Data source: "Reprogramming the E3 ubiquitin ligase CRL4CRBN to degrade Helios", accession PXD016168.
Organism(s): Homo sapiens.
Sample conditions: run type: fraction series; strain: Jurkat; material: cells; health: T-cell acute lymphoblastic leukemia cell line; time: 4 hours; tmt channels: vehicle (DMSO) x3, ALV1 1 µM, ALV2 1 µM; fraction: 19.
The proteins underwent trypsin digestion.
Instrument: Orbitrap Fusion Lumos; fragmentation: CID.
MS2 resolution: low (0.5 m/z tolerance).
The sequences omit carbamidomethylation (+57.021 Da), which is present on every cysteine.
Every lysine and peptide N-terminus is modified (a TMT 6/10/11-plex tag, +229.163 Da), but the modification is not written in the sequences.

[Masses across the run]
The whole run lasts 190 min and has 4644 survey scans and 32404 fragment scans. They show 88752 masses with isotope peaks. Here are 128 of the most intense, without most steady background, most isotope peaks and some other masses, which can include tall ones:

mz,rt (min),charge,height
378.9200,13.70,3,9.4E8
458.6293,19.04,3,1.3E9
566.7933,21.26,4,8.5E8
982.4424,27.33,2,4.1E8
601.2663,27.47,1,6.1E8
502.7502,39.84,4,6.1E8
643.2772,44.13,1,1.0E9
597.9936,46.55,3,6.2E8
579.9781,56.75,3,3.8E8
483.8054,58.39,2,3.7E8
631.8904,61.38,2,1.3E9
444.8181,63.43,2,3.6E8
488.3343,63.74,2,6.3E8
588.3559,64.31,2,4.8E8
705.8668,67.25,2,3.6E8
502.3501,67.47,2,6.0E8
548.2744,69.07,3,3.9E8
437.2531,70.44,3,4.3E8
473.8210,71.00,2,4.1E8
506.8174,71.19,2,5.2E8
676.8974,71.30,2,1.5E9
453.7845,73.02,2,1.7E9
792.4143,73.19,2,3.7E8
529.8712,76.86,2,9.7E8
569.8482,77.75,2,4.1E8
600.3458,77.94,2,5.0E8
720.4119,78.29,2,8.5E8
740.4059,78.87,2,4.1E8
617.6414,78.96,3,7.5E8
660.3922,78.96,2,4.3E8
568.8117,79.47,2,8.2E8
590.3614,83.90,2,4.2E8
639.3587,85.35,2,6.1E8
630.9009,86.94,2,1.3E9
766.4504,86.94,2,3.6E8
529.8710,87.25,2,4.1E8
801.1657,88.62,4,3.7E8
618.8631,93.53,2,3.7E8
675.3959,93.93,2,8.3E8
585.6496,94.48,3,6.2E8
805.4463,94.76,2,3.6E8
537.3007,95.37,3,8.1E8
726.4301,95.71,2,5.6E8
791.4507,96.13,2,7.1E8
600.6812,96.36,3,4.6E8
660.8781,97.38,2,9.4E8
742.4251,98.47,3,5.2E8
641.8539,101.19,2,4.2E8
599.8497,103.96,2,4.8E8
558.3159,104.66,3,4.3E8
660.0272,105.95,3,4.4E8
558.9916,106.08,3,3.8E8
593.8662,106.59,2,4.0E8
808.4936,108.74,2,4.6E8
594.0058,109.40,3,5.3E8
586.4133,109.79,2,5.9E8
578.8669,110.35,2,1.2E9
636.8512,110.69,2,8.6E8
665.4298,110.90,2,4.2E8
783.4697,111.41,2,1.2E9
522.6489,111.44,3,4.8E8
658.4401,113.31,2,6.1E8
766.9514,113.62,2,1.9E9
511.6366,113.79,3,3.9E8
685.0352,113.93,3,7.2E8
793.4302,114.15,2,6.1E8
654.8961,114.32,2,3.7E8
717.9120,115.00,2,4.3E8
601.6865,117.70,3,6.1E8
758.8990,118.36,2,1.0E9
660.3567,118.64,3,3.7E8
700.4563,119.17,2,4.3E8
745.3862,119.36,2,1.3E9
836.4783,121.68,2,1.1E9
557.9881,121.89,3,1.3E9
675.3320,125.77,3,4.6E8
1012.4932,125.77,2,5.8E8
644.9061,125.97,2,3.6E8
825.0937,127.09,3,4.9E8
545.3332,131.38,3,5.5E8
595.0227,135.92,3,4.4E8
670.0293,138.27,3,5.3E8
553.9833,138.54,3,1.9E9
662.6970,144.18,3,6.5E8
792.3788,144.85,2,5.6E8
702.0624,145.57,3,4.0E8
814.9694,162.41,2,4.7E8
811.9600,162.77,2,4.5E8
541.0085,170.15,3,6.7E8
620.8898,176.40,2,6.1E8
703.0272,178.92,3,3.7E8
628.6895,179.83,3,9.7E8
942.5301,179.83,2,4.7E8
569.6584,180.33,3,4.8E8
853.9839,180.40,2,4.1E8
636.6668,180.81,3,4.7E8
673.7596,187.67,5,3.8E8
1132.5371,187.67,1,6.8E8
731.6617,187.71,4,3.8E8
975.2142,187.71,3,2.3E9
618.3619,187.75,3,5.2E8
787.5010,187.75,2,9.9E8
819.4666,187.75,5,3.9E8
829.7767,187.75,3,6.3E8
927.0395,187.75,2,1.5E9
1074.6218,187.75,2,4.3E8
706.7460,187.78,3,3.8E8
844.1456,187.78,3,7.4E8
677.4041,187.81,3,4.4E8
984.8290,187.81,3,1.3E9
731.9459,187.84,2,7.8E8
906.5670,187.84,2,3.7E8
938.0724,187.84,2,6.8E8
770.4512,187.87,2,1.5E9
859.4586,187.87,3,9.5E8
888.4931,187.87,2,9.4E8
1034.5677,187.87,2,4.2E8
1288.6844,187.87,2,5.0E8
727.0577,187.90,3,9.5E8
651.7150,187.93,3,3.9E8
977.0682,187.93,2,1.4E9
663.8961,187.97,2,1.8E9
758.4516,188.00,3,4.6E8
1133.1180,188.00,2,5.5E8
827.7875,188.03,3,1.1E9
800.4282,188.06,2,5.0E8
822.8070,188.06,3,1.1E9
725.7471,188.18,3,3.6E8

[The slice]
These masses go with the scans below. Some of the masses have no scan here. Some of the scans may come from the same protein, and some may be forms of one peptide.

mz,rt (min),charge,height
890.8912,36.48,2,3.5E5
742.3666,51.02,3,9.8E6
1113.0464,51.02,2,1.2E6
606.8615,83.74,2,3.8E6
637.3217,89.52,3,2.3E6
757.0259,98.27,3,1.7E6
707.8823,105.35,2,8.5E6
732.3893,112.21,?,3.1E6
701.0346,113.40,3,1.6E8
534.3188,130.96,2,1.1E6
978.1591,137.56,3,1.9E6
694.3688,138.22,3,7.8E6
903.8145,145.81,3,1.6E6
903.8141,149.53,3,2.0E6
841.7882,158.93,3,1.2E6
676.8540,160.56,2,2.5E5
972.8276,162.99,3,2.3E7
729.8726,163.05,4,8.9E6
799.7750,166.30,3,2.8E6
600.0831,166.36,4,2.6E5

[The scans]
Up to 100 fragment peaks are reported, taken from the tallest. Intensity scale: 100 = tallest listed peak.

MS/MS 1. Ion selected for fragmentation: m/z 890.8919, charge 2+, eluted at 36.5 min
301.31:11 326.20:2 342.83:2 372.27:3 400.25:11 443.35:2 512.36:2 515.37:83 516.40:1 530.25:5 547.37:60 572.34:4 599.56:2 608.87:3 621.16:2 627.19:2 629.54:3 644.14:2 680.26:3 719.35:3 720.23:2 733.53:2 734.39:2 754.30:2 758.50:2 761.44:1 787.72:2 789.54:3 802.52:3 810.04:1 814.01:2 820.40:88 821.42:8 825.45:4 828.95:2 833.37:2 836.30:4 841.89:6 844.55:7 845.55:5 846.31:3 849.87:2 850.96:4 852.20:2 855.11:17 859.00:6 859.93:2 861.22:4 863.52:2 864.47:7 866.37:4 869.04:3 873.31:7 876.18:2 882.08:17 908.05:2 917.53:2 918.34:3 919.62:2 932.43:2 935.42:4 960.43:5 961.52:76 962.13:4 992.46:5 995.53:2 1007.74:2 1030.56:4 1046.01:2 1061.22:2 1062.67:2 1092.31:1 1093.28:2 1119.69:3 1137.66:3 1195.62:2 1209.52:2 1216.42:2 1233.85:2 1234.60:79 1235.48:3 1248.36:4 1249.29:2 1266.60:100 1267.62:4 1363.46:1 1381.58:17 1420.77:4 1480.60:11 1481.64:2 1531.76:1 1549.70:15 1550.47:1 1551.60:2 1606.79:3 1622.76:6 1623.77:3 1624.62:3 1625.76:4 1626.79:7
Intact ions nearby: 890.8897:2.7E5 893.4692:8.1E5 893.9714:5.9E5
Assignments: 1266.60 y12 | 820.40 y7 | 515.37 b3 | 1234.60 b11 | 961.52 b8 | 547.37 y4 | 882.08 precursor-H2O(2+) | 1381.58 y13 | 1549.70 b13 | 301.31 b1 | 400.25 b2 | 1480.60 y14 | 821.42 y7 isotope | 530.25 y4-NH3 | 992.46 y9 | 1267.62 y12 isotope | 935.42 y8 | 572.34 b4 | 1420.77 b12 | 789.54 b6 | 629.54 b5 | 1235.48 b11 isotope | 719.35 y6 | 918.34 y8-NH3 | 372.27 a2 | 1119.69 b10 | 1606.79 b14 | 1062.67 b9 | 1209.52 y11 | 1481.64 y14 isotope | 516.40 b3 isotope
Putative IDs:
* AVDGGCGDTGDWEGR - 99%
Source protein: NEDD8-activating enzyme E1 catalytic subunit (UBA3, Q8TBC4)

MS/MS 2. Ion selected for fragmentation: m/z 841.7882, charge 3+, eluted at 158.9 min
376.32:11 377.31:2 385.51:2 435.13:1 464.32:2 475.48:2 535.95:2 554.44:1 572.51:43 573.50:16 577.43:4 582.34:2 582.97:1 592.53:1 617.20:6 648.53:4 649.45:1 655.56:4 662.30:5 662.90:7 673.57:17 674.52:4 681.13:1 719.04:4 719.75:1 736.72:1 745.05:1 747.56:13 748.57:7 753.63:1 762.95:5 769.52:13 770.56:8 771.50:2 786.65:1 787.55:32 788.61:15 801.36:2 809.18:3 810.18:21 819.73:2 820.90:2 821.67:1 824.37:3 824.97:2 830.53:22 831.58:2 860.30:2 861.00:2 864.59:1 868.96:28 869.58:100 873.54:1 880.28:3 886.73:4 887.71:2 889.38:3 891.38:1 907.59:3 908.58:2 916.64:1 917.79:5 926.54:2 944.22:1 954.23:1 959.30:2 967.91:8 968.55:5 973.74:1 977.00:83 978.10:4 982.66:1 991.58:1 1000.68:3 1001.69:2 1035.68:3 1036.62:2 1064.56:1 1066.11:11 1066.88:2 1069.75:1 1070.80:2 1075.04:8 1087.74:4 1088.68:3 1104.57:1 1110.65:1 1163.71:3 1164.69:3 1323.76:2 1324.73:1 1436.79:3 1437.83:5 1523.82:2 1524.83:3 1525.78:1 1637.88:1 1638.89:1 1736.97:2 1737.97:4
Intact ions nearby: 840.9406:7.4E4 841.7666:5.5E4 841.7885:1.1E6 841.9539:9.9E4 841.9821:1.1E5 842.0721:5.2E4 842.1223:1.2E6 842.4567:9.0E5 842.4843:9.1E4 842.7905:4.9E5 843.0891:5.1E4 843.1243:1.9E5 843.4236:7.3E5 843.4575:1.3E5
Assignments: 572.51 y3 | 787.55 y5 | 868.96 b13(2+) | 673.57 y4 | 573.50 y3 isotope | 788.61 y5 isotope | 769.52 y5-H2O | 747.56 b5 | 376.32 y1 | 748.57 b5 isotope | 886.73 y6 | 648.53 b4 | 1087.74 y8 | 577.43 b3 | 655.56 y4-H2O | 674.52 y4 isotope | 719.04 b10(2+) | 809.18 y12(2+) | 1000.68 y7 | 1163.71 b8 | 1436.79 b10 | 907.59 b6 | 1035.68 b7 | 1164.69 b8 isotope | 1524.83 b11 isotope | 1088.68 y8 isotope | 887.71 y6 isotope | 1523.82 b11 | 908.58 b6 isotope | 1323.76 b9 | 1036.62 b7 isotope | 377.31 y1 isotope | 1736.97 b13 | 1001.69 y7 isotope | 1324.73 b9 isotope | 1638.89 b12 isotope | 649.45 b4 isotope | 1637.88 b12
Putative IDs:
* SFLAVCQQCLSNVNTPVK - 99%
Source protein: Cohesin subunit SA-1 (STAG1, Q8WVM7)

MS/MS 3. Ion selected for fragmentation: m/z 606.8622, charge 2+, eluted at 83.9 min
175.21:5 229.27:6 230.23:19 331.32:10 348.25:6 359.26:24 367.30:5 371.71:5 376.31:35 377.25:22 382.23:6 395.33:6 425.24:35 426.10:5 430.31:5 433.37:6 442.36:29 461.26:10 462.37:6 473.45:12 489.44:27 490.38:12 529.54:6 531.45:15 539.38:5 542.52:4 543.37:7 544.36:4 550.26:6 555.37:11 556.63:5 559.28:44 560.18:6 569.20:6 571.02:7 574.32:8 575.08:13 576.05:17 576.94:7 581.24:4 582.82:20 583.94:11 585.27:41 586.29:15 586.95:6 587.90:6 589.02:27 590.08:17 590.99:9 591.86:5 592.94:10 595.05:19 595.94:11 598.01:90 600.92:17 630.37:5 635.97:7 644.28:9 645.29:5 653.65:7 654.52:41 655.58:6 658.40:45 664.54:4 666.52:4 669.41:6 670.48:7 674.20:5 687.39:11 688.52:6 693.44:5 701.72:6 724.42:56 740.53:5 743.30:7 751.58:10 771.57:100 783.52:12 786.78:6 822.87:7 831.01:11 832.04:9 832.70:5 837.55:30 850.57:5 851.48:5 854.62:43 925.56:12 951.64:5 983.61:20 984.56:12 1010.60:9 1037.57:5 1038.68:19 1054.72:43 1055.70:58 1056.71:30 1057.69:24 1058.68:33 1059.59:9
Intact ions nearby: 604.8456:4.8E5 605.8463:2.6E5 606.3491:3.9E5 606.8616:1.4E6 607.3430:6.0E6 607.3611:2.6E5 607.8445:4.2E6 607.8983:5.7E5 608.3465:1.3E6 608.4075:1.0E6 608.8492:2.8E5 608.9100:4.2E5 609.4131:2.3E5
Assignments: 771.57 b5 | 598.01 precursor-H2O(2+) | 658.40 b4 | 559.28 b3 | 854.62 y8 | 654.52 y6 | 837.55 y8-NH3 | 442.36 y4 | 359.26 b1 | 1038.68 b8 | 531.45 a3 | 925.56 b7 | 783.52 y7 | 555.37 y5 | 331.32 a1 | 560.18 b3 isotope | 655.58 y6 isotope | 850.57 b6-H2O | 430.31 b2 | 175.21 y1
Putative IDs:
* EAEVLPGLR - 99%
Source protein: Microtubule cross-linking factor 2 (MTCL2, O94964)

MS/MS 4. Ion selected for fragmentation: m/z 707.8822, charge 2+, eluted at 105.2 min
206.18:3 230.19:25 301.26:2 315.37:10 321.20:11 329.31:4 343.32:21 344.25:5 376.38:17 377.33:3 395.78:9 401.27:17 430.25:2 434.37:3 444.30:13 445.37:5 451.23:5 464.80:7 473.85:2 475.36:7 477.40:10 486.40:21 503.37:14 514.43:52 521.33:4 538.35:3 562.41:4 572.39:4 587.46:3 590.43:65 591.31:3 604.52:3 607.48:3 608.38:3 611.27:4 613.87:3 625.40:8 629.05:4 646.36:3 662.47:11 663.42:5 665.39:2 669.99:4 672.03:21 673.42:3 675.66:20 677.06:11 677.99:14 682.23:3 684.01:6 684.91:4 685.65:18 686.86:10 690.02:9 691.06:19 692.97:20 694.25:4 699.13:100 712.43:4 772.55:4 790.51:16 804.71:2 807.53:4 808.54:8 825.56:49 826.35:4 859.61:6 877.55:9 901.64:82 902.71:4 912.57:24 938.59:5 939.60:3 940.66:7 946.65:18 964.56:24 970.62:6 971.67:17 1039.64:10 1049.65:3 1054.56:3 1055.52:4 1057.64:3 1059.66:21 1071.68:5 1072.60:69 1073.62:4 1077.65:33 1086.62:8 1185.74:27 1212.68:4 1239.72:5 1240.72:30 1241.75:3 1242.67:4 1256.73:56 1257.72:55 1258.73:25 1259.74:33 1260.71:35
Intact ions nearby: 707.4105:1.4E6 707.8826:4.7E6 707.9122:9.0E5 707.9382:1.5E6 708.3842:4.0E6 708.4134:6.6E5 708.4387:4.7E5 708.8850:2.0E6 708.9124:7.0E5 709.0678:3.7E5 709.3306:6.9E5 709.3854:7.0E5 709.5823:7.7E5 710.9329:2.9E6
Assignments: 699.13 precursor-H2O(2+) | 1072.60 y9 | 590.43 b3 | 825.56 y7 | 1077.65 b8 | 1240.72 b9 | 964.56 b7 | 912.57 y8 | 1059.66 b8-H2O | 343.32 b1 | 946.65 b7-H2O | 790.51 b5 | 503.37 b2 | 321.20 y2-NH3 | 315.37 a1 | 877.55 b6 | 625.40 y5 | 808.54 y7-NH3 | 475.36 a2 | 859.61 b6-H2O | 451.23 y3 | 1212.68 a9 | 807.53 y7-H2O | 562.41 a3 | 1073.62 y9 isotope | 572.39 b3-H2O | 1055.52 y9-NH3 | 712.43 y6 | 772.55 b5-H2O | 521.33 y4-NH3 | 538.35 y4 | 1054.56 y9-H2O | 1049.65 a8 | 591.31 b3 isotope | 434.37 y3-NH3 | 607.48 y5-H2O | 1241.75 b9 isotope
Putative IDs:
* LCSLSSSLYR - 99%
Source protein: Schlafen family member 11 (SLFN11, Q7Z7L1)

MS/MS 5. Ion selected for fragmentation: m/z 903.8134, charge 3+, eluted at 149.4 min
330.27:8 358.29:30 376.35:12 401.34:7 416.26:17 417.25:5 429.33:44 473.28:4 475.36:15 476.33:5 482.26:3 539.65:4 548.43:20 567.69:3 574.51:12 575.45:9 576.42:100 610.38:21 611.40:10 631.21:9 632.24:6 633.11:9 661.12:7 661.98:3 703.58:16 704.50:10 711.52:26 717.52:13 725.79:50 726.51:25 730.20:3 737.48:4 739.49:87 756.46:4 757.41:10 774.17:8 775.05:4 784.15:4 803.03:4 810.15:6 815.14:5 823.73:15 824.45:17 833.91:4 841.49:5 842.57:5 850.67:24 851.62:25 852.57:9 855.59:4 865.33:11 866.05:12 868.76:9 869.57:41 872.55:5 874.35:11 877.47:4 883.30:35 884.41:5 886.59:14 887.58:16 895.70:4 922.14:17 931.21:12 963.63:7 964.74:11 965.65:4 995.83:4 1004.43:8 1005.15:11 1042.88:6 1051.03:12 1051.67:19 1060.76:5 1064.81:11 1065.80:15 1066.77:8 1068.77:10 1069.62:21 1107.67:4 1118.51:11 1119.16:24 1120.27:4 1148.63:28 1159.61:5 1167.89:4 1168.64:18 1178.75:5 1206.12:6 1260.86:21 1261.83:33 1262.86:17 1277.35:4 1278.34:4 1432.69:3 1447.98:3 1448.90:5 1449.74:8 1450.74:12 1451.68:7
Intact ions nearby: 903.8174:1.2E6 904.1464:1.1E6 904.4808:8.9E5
Assignments: 725.79 b12(2+) | 358.29 y1-H2O | 1119.16 y18(2+) | 850.67 y5 | 1260.86 y9 | 610.38 b4 | 416.26 b2 | 703.58 y4 | 475.36 y2 | 823.73 b14(2+) | 574.51 y3 | 1051.03 y17(2+) | 376.35 y1 | 874.35 y14(2+) or b15(2+) | 1064.81 y7 | 1068.77 b18(2+) | 611.40 b4 isotope | 631.21 y9(2+) | 774.17 b13(2+) | 1449.74 b12 | 661.12 b11(2+) | 476.33 y2 isotope | 417.25 b2 isotope | 1167.89 b20(2+) | 473.28 b3
Putative IDs:
* AN(deam)GHPQQNGEGEPVTLFEVVK - 90%
Source protein: Cohesin subunit SA-1 (STAG1, Q8WVM7)

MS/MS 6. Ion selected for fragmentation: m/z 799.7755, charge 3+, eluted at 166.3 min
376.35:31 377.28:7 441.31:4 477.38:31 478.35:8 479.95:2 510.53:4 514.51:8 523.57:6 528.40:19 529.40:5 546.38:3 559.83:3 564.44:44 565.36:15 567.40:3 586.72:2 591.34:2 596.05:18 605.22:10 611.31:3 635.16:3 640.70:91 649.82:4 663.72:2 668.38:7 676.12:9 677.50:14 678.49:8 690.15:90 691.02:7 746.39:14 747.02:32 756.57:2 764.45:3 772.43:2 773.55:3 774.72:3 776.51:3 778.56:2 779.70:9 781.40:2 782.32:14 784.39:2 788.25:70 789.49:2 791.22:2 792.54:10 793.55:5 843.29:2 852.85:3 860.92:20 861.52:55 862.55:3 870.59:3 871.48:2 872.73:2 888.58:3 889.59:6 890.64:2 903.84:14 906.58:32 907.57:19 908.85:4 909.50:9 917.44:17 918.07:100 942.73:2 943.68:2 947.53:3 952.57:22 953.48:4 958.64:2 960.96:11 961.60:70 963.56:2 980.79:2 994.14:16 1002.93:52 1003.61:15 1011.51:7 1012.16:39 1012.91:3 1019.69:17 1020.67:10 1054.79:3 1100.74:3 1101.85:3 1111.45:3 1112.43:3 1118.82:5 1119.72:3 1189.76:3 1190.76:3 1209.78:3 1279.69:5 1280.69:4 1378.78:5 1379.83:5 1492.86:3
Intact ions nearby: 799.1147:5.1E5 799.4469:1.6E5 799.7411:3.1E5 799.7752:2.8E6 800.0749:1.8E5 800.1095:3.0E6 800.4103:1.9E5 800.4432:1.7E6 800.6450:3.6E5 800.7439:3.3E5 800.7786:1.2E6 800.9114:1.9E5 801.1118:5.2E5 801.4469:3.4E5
Assignments: 640.70 b9(2+) | 690.15 b10(2+) | 564.44 y3 | 906.58 y6 | 477.38 y2 | 376.35 y1 | 860.92 b13(2+) | 907.57 y6 isotope | 1019.69 y7 | 917.44 b14(2+) | 565.36 y3 isotope | 677.50 y4 | 746.39 b11(2+) | 960.96 b15(2+) | 1020.67 y7 isotope | 605.22 b8(2+) | 792.54 y5 | 478.35 y2 isotope | 377.28 y1 isotope | 889.59 y6-NH3 | 1379.83 b10 isotope | 1118.82 y8 | 793.55 y5 isotope | 1378.78 b10 | 1279.69 b9 | 1280.69 b9 isotope | 888.58 y6-H2O | 1119.72 y8 isotope | 1100.74 y8-H2O | 1189.76 y9 | 567.40 b3 | 546.38 y3-H2O | 958.64 b6 | 890.64 y6-NH3 isotope
Putative IDs:
* HTVYLDSYAVINDLSTK - 99%
Source protein: DNA ligase 4 (LIG4, P49917)

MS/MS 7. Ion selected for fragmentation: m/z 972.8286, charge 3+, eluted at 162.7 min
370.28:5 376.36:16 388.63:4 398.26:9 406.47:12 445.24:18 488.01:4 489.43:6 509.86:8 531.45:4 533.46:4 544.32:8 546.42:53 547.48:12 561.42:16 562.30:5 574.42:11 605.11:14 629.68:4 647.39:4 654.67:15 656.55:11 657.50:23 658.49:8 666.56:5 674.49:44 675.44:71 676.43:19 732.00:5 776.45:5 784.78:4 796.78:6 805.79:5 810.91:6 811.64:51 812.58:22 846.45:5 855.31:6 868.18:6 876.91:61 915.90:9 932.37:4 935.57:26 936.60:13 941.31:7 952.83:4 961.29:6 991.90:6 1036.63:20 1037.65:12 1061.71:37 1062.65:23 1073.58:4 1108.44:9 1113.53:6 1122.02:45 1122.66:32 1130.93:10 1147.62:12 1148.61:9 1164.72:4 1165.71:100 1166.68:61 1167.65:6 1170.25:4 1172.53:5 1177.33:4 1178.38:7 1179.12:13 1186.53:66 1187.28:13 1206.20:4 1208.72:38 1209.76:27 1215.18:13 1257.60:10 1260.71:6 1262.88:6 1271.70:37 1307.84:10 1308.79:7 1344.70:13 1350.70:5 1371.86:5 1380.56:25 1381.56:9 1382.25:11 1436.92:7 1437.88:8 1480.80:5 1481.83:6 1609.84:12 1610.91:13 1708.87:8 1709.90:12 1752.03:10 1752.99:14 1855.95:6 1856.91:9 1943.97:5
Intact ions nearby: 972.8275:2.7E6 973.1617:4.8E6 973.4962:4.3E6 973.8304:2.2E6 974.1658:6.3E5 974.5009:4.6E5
Assignments: 1165.71 b8 | 675.44 b4 or b10(2+) | 1186.53 b18(2+) | 876.91 y13(2+) | 1166.68 b8 isotope | 546.42 y3 | 811.64 y5 | 1122.02 b17(2+) or y17(2+) | 674.49 y4 | 1208.72 y8 | 1061.71 y7 | 1209.76 y8 isotope | 935.57 b6 | 657.50 y4-NH3 or b4-H2O | 1062.65 y7 isotope | 812.58 y5 isotope | 1036.63 b7 | 376.36 y1 | 561.42 b3 | 654.67 y9(2+) | 605.11 y8(2+) | 1610.91 b12 isotope | 936.60 b6 isotope | 1609.84 b12 | 1147.62 b8-H2O | 547.48 y3 isotope | 1037.65 b7 isotope | 406.47 y5(2+) | 656.55 y4-H2O | 1307.84 y9 | 1752.03 y13 | 398.26 b2 | 1708.87 b13 | 1437.88 y10 isotope | 1436.92 y10 | 1308.79 y9 isotope | 941.31 y14(2+) | 489.43 y2 | 1855.95 b14 | 1481.83 b11 isotope | 666.56 b10-H2O(2+) | 562.30 b3 isotope | 1480.80 b11 | 732.00 b11-H2O(2+) | 370.28 a2 | 531.45 y7(2+) | 533.46 a3 | 488.01 y6(2+) | 784.78 y11(2+)
Putative IDs:
* PAYNPYTEPSMEVFSYHQGLK - 99%
Source protein: Phenylalanine--tRNA ligase alpha subunit (FARSA, Q9Y285)

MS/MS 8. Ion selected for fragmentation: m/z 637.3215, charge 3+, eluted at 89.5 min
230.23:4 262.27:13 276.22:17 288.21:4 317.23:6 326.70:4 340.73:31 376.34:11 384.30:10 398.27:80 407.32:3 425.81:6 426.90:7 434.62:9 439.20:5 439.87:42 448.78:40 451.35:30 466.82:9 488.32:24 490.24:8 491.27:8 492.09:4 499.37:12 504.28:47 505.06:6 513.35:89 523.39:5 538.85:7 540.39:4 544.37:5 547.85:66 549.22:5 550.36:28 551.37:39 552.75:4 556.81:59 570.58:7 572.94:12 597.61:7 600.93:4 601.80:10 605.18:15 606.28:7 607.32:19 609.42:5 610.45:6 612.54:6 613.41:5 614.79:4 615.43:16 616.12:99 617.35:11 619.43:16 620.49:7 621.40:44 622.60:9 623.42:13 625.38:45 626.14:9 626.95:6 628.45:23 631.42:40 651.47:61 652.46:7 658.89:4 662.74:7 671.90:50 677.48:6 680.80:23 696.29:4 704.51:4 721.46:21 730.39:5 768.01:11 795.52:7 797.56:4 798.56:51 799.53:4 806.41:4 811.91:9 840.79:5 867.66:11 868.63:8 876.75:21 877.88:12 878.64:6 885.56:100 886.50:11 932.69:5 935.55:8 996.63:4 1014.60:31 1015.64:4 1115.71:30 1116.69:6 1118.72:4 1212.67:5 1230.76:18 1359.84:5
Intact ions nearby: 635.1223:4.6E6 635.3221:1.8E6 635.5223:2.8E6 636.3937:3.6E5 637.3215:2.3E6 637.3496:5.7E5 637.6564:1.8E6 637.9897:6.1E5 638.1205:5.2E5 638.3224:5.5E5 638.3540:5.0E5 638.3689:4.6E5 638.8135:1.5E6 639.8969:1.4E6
Assignments: 885.56 y7 | 616.12 y10(2+) | 513.35 b7(2+) | 398.27 b5(2+) | 547.85 b8-H2O(2+) | 651.47 y5 | 556.81 b8(2+) | 798.56 y6 | 504.28 b7-H2O(2+) | 621.40 b9-H2O(2+) | 448.78 b6(2+) | 631.42 precursor-H2O(3+) | 551.37 b3 | 1014.60 y8 | 340.73 b4(2+) | 451.35 y3 | 1115.71 y9 | 550.36 y4 | 680.80 b10(2+) or y11(2+) | 721.46 b11-H2O(2+) | 1230.76 y10 | 886.50 y7 isotope | 811.91 b12(2+) | 795.52 b5 | 317.23 b1 | 1116.69 y9 isotope | 730.39 b11(2+) | 1212.67 y10-H2O | 1359.84 y11 | 523.39 a3 | 288.21 y2 | 799.53 y6 isotope | 1015.64 y8 isotope | 797.56 y13(2+) | 996.63 y8-H2O
Putative IDs:
* SPHEDTESFTVYLR - 99%
Source protein: Proton-coupled zinc antiporter SLC30A9, mitochondrial (SLC30A9, Q6PML9)

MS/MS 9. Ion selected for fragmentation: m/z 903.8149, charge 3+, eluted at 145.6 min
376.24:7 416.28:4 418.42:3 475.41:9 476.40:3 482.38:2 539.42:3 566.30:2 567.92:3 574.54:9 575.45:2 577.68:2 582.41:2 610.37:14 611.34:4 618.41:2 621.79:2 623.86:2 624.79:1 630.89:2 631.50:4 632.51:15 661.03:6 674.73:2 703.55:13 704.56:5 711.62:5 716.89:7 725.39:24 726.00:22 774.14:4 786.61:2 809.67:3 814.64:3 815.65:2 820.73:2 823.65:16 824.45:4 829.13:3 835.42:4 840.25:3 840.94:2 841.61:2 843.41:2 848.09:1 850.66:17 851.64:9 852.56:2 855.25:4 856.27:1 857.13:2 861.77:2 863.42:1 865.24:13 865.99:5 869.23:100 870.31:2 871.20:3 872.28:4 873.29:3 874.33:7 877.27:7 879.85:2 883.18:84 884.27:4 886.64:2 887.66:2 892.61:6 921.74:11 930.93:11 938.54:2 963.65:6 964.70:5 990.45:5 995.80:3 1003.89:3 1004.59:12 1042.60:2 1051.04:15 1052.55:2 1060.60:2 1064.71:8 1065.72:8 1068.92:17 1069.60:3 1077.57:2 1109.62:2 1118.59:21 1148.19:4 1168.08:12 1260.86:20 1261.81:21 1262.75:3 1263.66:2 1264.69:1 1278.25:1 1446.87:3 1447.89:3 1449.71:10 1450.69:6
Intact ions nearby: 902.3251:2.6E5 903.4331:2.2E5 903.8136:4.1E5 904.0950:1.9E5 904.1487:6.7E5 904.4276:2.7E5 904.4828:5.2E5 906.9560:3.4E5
The same precursor as scan 5, but 4 min earlier. Recurring here: scan 5's y1, y2, y3, y4, y5, y7, y9 and y17(2+).
Assignments: 725.39 b12(2+) | 1260.86 y9 | 1068.92 b18(2+) | 850.66 y5 | 823.65 b14(2+) | 632.51 b10(2+) | 1051.04 y17(2+) | 610.37 b4 | 865.24 y14-H2O(2+) or b15-H2O(2+) | 703.55 y4 | 921.74 b16-H2O(2+) | 930.93 b16(2+) | 1449.71 b12 | 574.54 y3 | 851.64 y5 isotope | 475.41 y2 | 1064.71 y7 | 376.24 y1 | 1450.69 b12 isotope | 661.03 b11(2+) | 704.56 y4 isotope | 416.28 b2 | 835.42 b6 | 611.34 b4 isotope | 476.40 y2 isotope | 1446.87 y11 | 575.45 y3 isotope | 1077.57 b8
Putative IDs:
* AN(deam)GHPQQNGEGEPVTLFEVVK - 85%
* ANGHPQQN(deam)GEGEPVTLFEVVK - 5%
Source protein: Cohesin subunit SA-1 (STAG1, Q8WVM7)

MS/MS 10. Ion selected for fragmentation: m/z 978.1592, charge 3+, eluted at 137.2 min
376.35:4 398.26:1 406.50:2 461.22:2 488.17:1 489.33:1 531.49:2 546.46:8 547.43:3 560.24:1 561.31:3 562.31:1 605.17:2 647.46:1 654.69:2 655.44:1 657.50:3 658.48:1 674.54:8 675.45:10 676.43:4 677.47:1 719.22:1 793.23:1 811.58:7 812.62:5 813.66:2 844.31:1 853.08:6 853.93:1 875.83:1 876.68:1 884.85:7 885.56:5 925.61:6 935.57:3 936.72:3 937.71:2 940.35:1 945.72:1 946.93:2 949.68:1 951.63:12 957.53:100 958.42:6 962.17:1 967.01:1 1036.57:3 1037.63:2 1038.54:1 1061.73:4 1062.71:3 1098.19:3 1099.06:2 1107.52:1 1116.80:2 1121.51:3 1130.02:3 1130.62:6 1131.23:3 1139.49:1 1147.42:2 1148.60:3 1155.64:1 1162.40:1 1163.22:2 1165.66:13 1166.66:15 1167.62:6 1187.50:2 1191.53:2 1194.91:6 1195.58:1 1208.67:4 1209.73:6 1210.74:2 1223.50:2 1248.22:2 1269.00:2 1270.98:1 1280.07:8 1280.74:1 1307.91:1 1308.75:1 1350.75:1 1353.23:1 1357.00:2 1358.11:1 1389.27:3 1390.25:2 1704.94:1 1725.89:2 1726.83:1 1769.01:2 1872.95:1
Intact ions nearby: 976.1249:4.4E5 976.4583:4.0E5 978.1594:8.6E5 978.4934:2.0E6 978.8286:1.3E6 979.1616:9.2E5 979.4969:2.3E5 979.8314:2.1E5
Compared with scan 7, this peptide measures about 15.99 Da heavier. Recurring here: that scan's b7, b8, y1, y3, y4, y5, y5(2+) and y8.
Assignments: 957.53 y6-NH3 | 1165.66 b8 | 675.45 b4 | 546.46 y3 | 674.54 y4 | 811.58 y5 | 958.42 y6-NH3 isotope | 676.43 b4 isotope | 1208.67 y8 | 376.35 y1 | 936.72 b14(2+) | 1036.57 b7 | 935.57 b6 | 1148.60 b8-NH3 | 561.31 b3 | 547.43 y3 isotope | 406.50 y5(2+) | 1037.63 b7 isotope | 562.31 b3 isotope
Putative IDs:
* PAYNPYTEPSM(ox)EVFSYHQGLK - 98%
Source protein: Phenylalanine--tRNA ligase alpha subunit (FARSA, Q9Y285)

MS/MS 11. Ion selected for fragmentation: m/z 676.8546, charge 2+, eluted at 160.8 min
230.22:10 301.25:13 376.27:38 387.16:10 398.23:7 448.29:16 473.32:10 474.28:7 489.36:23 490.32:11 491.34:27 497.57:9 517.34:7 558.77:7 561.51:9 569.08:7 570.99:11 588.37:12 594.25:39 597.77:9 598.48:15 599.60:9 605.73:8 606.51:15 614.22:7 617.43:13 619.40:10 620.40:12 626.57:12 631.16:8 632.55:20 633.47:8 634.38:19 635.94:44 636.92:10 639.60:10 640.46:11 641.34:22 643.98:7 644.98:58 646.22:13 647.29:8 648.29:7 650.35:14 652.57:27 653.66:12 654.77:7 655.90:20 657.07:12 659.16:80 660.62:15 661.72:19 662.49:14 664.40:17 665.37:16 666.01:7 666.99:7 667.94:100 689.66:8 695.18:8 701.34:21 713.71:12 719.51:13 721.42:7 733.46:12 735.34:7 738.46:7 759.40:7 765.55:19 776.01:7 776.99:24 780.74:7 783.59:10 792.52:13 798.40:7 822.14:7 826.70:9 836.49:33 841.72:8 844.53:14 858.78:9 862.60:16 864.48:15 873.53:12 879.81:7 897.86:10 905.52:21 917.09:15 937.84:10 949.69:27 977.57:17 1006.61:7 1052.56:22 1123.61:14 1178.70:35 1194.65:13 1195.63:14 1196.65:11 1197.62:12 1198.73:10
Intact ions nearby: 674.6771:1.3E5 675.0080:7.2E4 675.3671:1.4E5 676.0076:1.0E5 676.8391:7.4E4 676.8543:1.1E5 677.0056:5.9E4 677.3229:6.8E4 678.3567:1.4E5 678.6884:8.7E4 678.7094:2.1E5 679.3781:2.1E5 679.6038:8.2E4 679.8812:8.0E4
Assignments: 667.94 precursor-H2O(2+) | 1178.70 b9 | 836.49 b5 | 949.69 b6 | 1052.56 y9 | 905.52 y8 | 634.38 b3 | 765.55 b4 | 448.29 b2 | 606.51 a3 | 719.51 y7 | 301.25 b1 | 588.37 y6 | 517.34 y5 | 1006.61 b7
Putative IDs:
* AFWMAIGGDR - 99%
Source protein: Alpha- and gamma-adaptin-binding protein p34 (AAGAB, Q6PD74)

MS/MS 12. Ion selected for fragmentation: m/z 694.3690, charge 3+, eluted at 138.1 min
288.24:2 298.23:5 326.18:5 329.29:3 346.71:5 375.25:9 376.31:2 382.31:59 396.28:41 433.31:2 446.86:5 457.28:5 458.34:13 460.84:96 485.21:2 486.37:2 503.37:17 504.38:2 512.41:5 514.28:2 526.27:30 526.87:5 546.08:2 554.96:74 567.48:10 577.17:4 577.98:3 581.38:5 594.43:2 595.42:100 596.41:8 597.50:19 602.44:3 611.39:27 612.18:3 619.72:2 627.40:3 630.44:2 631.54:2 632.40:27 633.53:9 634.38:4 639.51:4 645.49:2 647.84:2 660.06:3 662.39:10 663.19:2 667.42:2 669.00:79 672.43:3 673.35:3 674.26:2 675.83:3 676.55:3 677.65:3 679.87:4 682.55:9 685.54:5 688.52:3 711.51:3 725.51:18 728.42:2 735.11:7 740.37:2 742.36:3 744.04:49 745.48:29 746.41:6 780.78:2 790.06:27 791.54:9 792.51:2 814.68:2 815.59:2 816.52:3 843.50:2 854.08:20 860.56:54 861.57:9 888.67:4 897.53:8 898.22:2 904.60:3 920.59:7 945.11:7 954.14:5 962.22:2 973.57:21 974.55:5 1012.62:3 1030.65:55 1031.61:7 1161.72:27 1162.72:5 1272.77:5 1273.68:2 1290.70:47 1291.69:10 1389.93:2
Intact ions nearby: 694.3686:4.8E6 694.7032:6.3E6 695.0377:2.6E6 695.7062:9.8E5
Assignments: 595.42 b3 | 460.84 b6(2+) | 669.00 b10(2+) | 554.96 b8(2+) | 1030.65 y9 | 860.56 y7 | 744.04 y13(2+) | 1290.70 y11 | 396.28 b5(2+) | 526.27 b7(2+) | 745.48 y6 | 1161.72 y10 | 632.40 y5 | 790.06 b12(2+) | 611.39 b9(2+) | 973.57 y8 | 854.08 b13(2+) | 725.51 b11(2+) | 503.37 y4 | 458.34 b2 | 567.48 a3 | 1291.69 y11 isotope | 861.57 y7 isotope | 791.54 b5 | 633.53 y5 isotope | 375.25 y3 | 596.41 b3 isotope | 897.53 b14(2+) | 1031.61 y9 isotope | 920.59 b6 | 746.41 y6 isotope | 974.55 y8 isotope | 581.38 y10(2+) | 298.23 b3(2+) | 954.14 b15(2+) | 1162.72 y10 isotope | 1012.62 y9-H2O | 329.29 b1 | 288.24 y2 | 376.31 y3 isotope | 504.38 y4 isotope | 792.51 b5 isotope
Putative IDs:
* VEHPVEMGLDLEQSLR - 99%
Source protein: Schlafen family member 11 (SLFN11, Q7Z7L1)

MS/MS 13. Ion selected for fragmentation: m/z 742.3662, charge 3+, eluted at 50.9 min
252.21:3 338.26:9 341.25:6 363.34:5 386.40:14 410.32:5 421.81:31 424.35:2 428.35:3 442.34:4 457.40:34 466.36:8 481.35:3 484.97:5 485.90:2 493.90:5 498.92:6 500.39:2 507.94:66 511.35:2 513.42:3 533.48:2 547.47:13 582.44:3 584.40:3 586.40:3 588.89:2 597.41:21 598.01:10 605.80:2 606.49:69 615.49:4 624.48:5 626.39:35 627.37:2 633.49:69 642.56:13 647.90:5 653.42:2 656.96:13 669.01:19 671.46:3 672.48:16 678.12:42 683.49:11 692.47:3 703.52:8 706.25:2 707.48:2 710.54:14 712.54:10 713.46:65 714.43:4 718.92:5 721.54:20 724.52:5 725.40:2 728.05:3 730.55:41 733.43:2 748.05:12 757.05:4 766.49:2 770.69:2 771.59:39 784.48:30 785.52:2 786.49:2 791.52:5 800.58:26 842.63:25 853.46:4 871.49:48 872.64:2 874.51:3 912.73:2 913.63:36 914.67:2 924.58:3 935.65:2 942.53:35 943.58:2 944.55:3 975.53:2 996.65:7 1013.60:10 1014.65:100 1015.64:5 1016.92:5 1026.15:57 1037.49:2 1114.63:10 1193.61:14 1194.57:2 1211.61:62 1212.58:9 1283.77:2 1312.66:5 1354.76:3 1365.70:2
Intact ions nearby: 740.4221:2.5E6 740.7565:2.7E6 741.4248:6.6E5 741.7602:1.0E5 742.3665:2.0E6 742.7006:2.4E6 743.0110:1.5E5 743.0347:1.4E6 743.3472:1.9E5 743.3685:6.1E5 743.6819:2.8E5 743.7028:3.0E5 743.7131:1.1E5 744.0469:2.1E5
Assignments: 1014.65 b9 | 633.49 b12-H2O(2+) | 606.49 y11(2+) | 713.46 y5 | 1211.61 y11 | 1026.15 b19(2+) | 871.49 y7 | 678.12 b13(2+) | 771.59 b6 | 913.63 b8 | 626.39 y4 | 942.53 y8 | 457.40 b8(2+) | 421.81 b7(2+) | 784.48 y6 | 800.58 b16(2+) | 842.63 b7 | 597.41 b4-H2O or y11-H2O(2+) | 721.54 b14(2+) | 669.01 b13-H2O(2+) | 672.48 b5 | 1193.61 y11-H2O | 386.40 b6(2+) | 642.56 b12(2+) | 547.47 b10-H2O(2+) | 656.96 y12(2+) | 748.05 b15-H2O(2+) | 683.49 y13-H2O(2+) | 1013.60 y9 | 712.54 b14-H2O(2+) | 1114.63 y10 | 598.01 b11-H2O(2+) or y11-NH3(2+) | 1212.58 y11 isotope | 338.26 y2 | 466.36 y3 | 1015.64 b9 isotope | 791.52 b16-H2O(2+) | 1312.66 y12 | 714.43 y5 isotope | 757.05 b15(2+) | 615.49 b4 | 853.46 y7-H2O | 728.05 y14(2+) | 944.55 b18(2+) | 692.47 y13(2+) | 924.58 y8-H2O | 1354.76 b13 | 872.64 y7 isotope | 943.58 y8 isotope | 1194.57 y11-H2O isotope | 1283.77 b12 | 500.39 b3 | 1365.70 y13-H2O | 627.37 y4 isotope | 914.67 b8 isotope | 785.52 y6 isotope
Putative IDs:
* GNVDGVAATPTAASASCQYR - 99%
Source protein: Protein ARV1 (ARV1, Q9H2C2)

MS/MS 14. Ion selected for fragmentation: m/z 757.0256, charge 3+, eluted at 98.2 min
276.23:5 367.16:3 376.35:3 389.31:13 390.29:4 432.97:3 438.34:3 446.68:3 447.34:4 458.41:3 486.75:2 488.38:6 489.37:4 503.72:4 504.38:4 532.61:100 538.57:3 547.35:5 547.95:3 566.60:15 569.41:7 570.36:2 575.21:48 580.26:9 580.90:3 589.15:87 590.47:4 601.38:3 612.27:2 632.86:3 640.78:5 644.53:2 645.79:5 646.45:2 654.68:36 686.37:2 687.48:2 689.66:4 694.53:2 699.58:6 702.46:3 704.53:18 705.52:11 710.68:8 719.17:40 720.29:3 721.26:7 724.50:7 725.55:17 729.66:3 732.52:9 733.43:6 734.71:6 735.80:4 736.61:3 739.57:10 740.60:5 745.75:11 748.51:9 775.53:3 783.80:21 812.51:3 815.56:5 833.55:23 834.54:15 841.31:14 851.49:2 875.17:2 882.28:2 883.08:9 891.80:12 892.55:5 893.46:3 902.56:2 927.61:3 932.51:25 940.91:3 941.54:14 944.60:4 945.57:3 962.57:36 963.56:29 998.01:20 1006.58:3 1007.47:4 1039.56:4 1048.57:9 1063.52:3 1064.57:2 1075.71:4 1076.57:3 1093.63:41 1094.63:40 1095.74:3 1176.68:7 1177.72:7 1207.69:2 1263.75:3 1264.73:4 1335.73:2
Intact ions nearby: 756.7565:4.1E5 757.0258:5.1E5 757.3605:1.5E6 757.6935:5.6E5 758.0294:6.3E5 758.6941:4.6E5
Assignments: 532.61 b7(2+) | 589.15 b8(2+) | 1093.63 y9 | 719.17 b10(2+) | 962.57 y8 | 654.68 b9(2+) | 833.55 y7 | 783.80 b11(2+) | 704.53 y6 | 834.54 y7 isotope | 841.31 b12(2+) | 389.31 y3 | 891.80 b13(2+) | 705.52 y6 isotope | 580.26 b8-H2O(2+) or b8-NH3(2+) | 732.52 b4 | 1176.68 b8 | 569.41 b3 | 488.38 y4 | 547.35 y9(2+) | 276.23 y2 | 390.29 y3 isotope | 1063.52 b7 | 1263.75 y11 | 1006.58 b6 | 438.34 b2 | 1064.57 b7 isotope | 570.36 b3 isotope
Putative IDs:
* HAMYCNGLMEEDTVLTR - 99%
Source protein: BRCA1-A complex subunit RAP80 (UIMC1, Q96RL1)

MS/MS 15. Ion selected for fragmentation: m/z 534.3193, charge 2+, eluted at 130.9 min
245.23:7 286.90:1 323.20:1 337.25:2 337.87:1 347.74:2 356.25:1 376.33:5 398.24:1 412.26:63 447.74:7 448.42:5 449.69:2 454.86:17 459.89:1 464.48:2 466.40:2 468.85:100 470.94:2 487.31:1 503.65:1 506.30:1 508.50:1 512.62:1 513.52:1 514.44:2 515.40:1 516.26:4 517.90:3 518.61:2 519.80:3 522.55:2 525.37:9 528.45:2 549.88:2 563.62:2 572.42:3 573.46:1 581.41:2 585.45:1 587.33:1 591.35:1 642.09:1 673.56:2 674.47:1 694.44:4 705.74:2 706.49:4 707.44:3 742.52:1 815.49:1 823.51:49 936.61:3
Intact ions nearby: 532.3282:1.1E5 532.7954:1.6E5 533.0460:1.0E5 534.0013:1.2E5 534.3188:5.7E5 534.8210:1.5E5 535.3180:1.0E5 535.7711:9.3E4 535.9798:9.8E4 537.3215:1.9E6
Assignments: 468.85 b6(2+) | 412.26 b5(2+) | 823.51 b5 | 525.37 precursor-H2O(2+) | 245.23 y2 | 448.42 b2-H2O | 694.44 b4 | 936.61 b6 | 581.41 b3
Putative IDs:
* HVDLEIL - 60%
Source protein: Proton-coupled zinc antiporter SLC30A9, mitochondrial (SLC30A9, Q6PML9), if the peptide is right

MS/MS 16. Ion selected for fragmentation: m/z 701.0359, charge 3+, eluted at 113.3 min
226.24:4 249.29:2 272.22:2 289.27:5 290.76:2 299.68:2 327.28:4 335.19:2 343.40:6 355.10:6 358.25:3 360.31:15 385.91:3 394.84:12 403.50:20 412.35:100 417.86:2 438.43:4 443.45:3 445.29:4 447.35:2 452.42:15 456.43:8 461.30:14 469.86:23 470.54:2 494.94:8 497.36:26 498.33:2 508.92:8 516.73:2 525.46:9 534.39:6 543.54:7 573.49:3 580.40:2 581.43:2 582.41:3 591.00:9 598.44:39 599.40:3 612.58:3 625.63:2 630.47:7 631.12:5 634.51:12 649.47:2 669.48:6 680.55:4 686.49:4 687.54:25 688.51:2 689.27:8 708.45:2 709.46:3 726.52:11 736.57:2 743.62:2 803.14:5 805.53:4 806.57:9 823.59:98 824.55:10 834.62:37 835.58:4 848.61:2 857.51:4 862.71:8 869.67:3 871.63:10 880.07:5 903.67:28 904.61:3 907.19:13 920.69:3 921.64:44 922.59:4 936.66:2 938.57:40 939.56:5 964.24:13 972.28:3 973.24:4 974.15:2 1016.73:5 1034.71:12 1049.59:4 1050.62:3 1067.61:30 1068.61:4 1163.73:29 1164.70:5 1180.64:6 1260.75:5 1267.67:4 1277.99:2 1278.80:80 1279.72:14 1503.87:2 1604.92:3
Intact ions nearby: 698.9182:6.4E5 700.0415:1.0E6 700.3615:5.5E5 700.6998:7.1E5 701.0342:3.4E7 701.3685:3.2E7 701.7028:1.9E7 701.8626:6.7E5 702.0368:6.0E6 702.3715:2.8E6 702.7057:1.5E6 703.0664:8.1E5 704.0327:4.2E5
Assignments: 412.35 y7(2+) | 823.59 y7 or y15(2+) | 1278.80 b10 | 921.64 b7 | 938.57 y8 | 598.44 y5 | 834.62 b6 | 1067.61 y9 | 1163.73 b9 | 903.67 b7-H2O | 497.36 y4 | 687.54 b5 | 469.86 y8(2+) | 360.31 y3 | 1279.72 b10 isotope | 907.19 b15(2+) | 964.24 b16(2+) | 634.51 y11(2+) | 1034.71 b8 | 726.52 y6 | 591.00 y10(2+) | 525.46 b3-H2O or y9-H2O(2+) | 806.57 a6 or y7-NH3 | 508.92 b8-H2O(2+) | 862.71 b14-H2O(2+) | 456.43 b2 | 543.54 b3 | 630.47 b4 | 534.39 y9(2+) | 343.40 b1 | 669.48 b5-H2O | 1180.64 y10 | 289.27 y2 | 939.56 y8 isotope | 1016.73 b8-H2O | 1164.70 b9 isotope | 1260.75 b10-H2O | 803.14 b13(2+) | 880.07 y16(2+) | 922.59 b7 isotope | 1049.59 y9-H2O | 1068.61 y9 isotope | 835.58 b6 isotope | 1267.67 y11 | 805.53 y7-H2O | 438.43 b2-H2O | 573.49 b9-H2O(2+) | 709.46 y6-NH3 | 599.40 y5 isotope | 612.58 b4-H2O | 904.61 b7-H2O isotope | 1604.92 b13 | 736.57 y13(2+) | 1503.87 b12 | 249.29 y4(2+) | 688.51 b5 isotope | 498.33 y4 isotope
Putative IDs:
* LLSSGFSLEDPQTHANR - 99%
Source protein: Heat shock protein HSP 90-alpha (HSP90AA1, P07900)

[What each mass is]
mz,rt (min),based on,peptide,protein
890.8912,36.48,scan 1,AVDGGCGDTGDWEGR,UBA3
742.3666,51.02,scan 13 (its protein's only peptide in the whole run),GNVDGVAATPTAASASCQYR,ARV1 (rests on one peptide)
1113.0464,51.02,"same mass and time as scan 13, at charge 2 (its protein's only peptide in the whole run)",GNVDGVAATPTAASASCQYR,ARV1 (rests on one peptide)
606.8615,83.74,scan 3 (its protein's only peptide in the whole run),EAEVLPGLR,MTCL2 (rests on one peptide)
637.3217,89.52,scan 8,SPHEDTESFTVYLR,SLC30A9
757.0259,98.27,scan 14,HAMYCNGLMEEDTVLTR,UIMC1
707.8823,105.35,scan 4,LCSLSSSLYR,SLFN11
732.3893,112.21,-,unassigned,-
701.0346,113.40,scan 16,LLSSGFSLEDPQTHANR,HSP90AA1
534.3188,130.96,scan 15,HVDLEIL (uncertain),"SLC30A9, if the peptide is right"
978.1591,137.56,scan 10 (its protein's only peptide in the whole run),PAYNPYTEPSM(ox)EVFSYHQGLK,FARSA (rests on one peptide)
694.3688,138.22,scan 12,VEHPVEMGLDLEQSLR,SLFN11
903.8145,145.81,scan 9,AN(deam)GHPQQNGEGEPVTLFEVVK (site uncertain),STAG1
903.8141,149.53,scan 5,AN(deam)GHPQQNGEGEPVTLFEVVK,STAG1
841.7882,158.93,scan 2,SFLAVCQQCLSNVNTPVK,STAG1
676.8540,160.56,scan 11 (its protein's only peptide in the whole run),AFWMAIGGDR,AAGAB (rests on one peptide)
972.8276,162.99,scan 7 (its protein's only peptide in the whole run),PAYNPYTEPSMEVFSYHQGLK,FARSA (rests on one peptide)
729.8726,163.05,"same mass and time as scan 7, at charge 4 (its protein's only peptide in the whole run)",PAYNPYTEPSMEVFSYHQGLK,FARSA (rests on one peptide)
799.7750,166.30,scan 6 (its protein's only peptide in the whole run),HTVYLDSYAVINDLSTK,LIG4 (rests on one peptide)
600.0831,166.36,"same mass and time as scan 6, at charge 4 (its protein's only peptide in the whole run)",HTVYLDSYAVINDLSTK,LIG4 (rests on one peptide)

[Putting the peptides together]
- Scans 2, 5 and 9: 2 peptides of Cohesin subunit SA-1 (STAG1, Q8WVM7). These scans cover residues 72-92 and 771-788 of its 1258 residues.
- Scans 4 and 12: 2 peptides of Schlafen family member 11 (SLFN11, Q7Z7L1). These scans cover residues 67-82 and 125-134 of its 901 residues.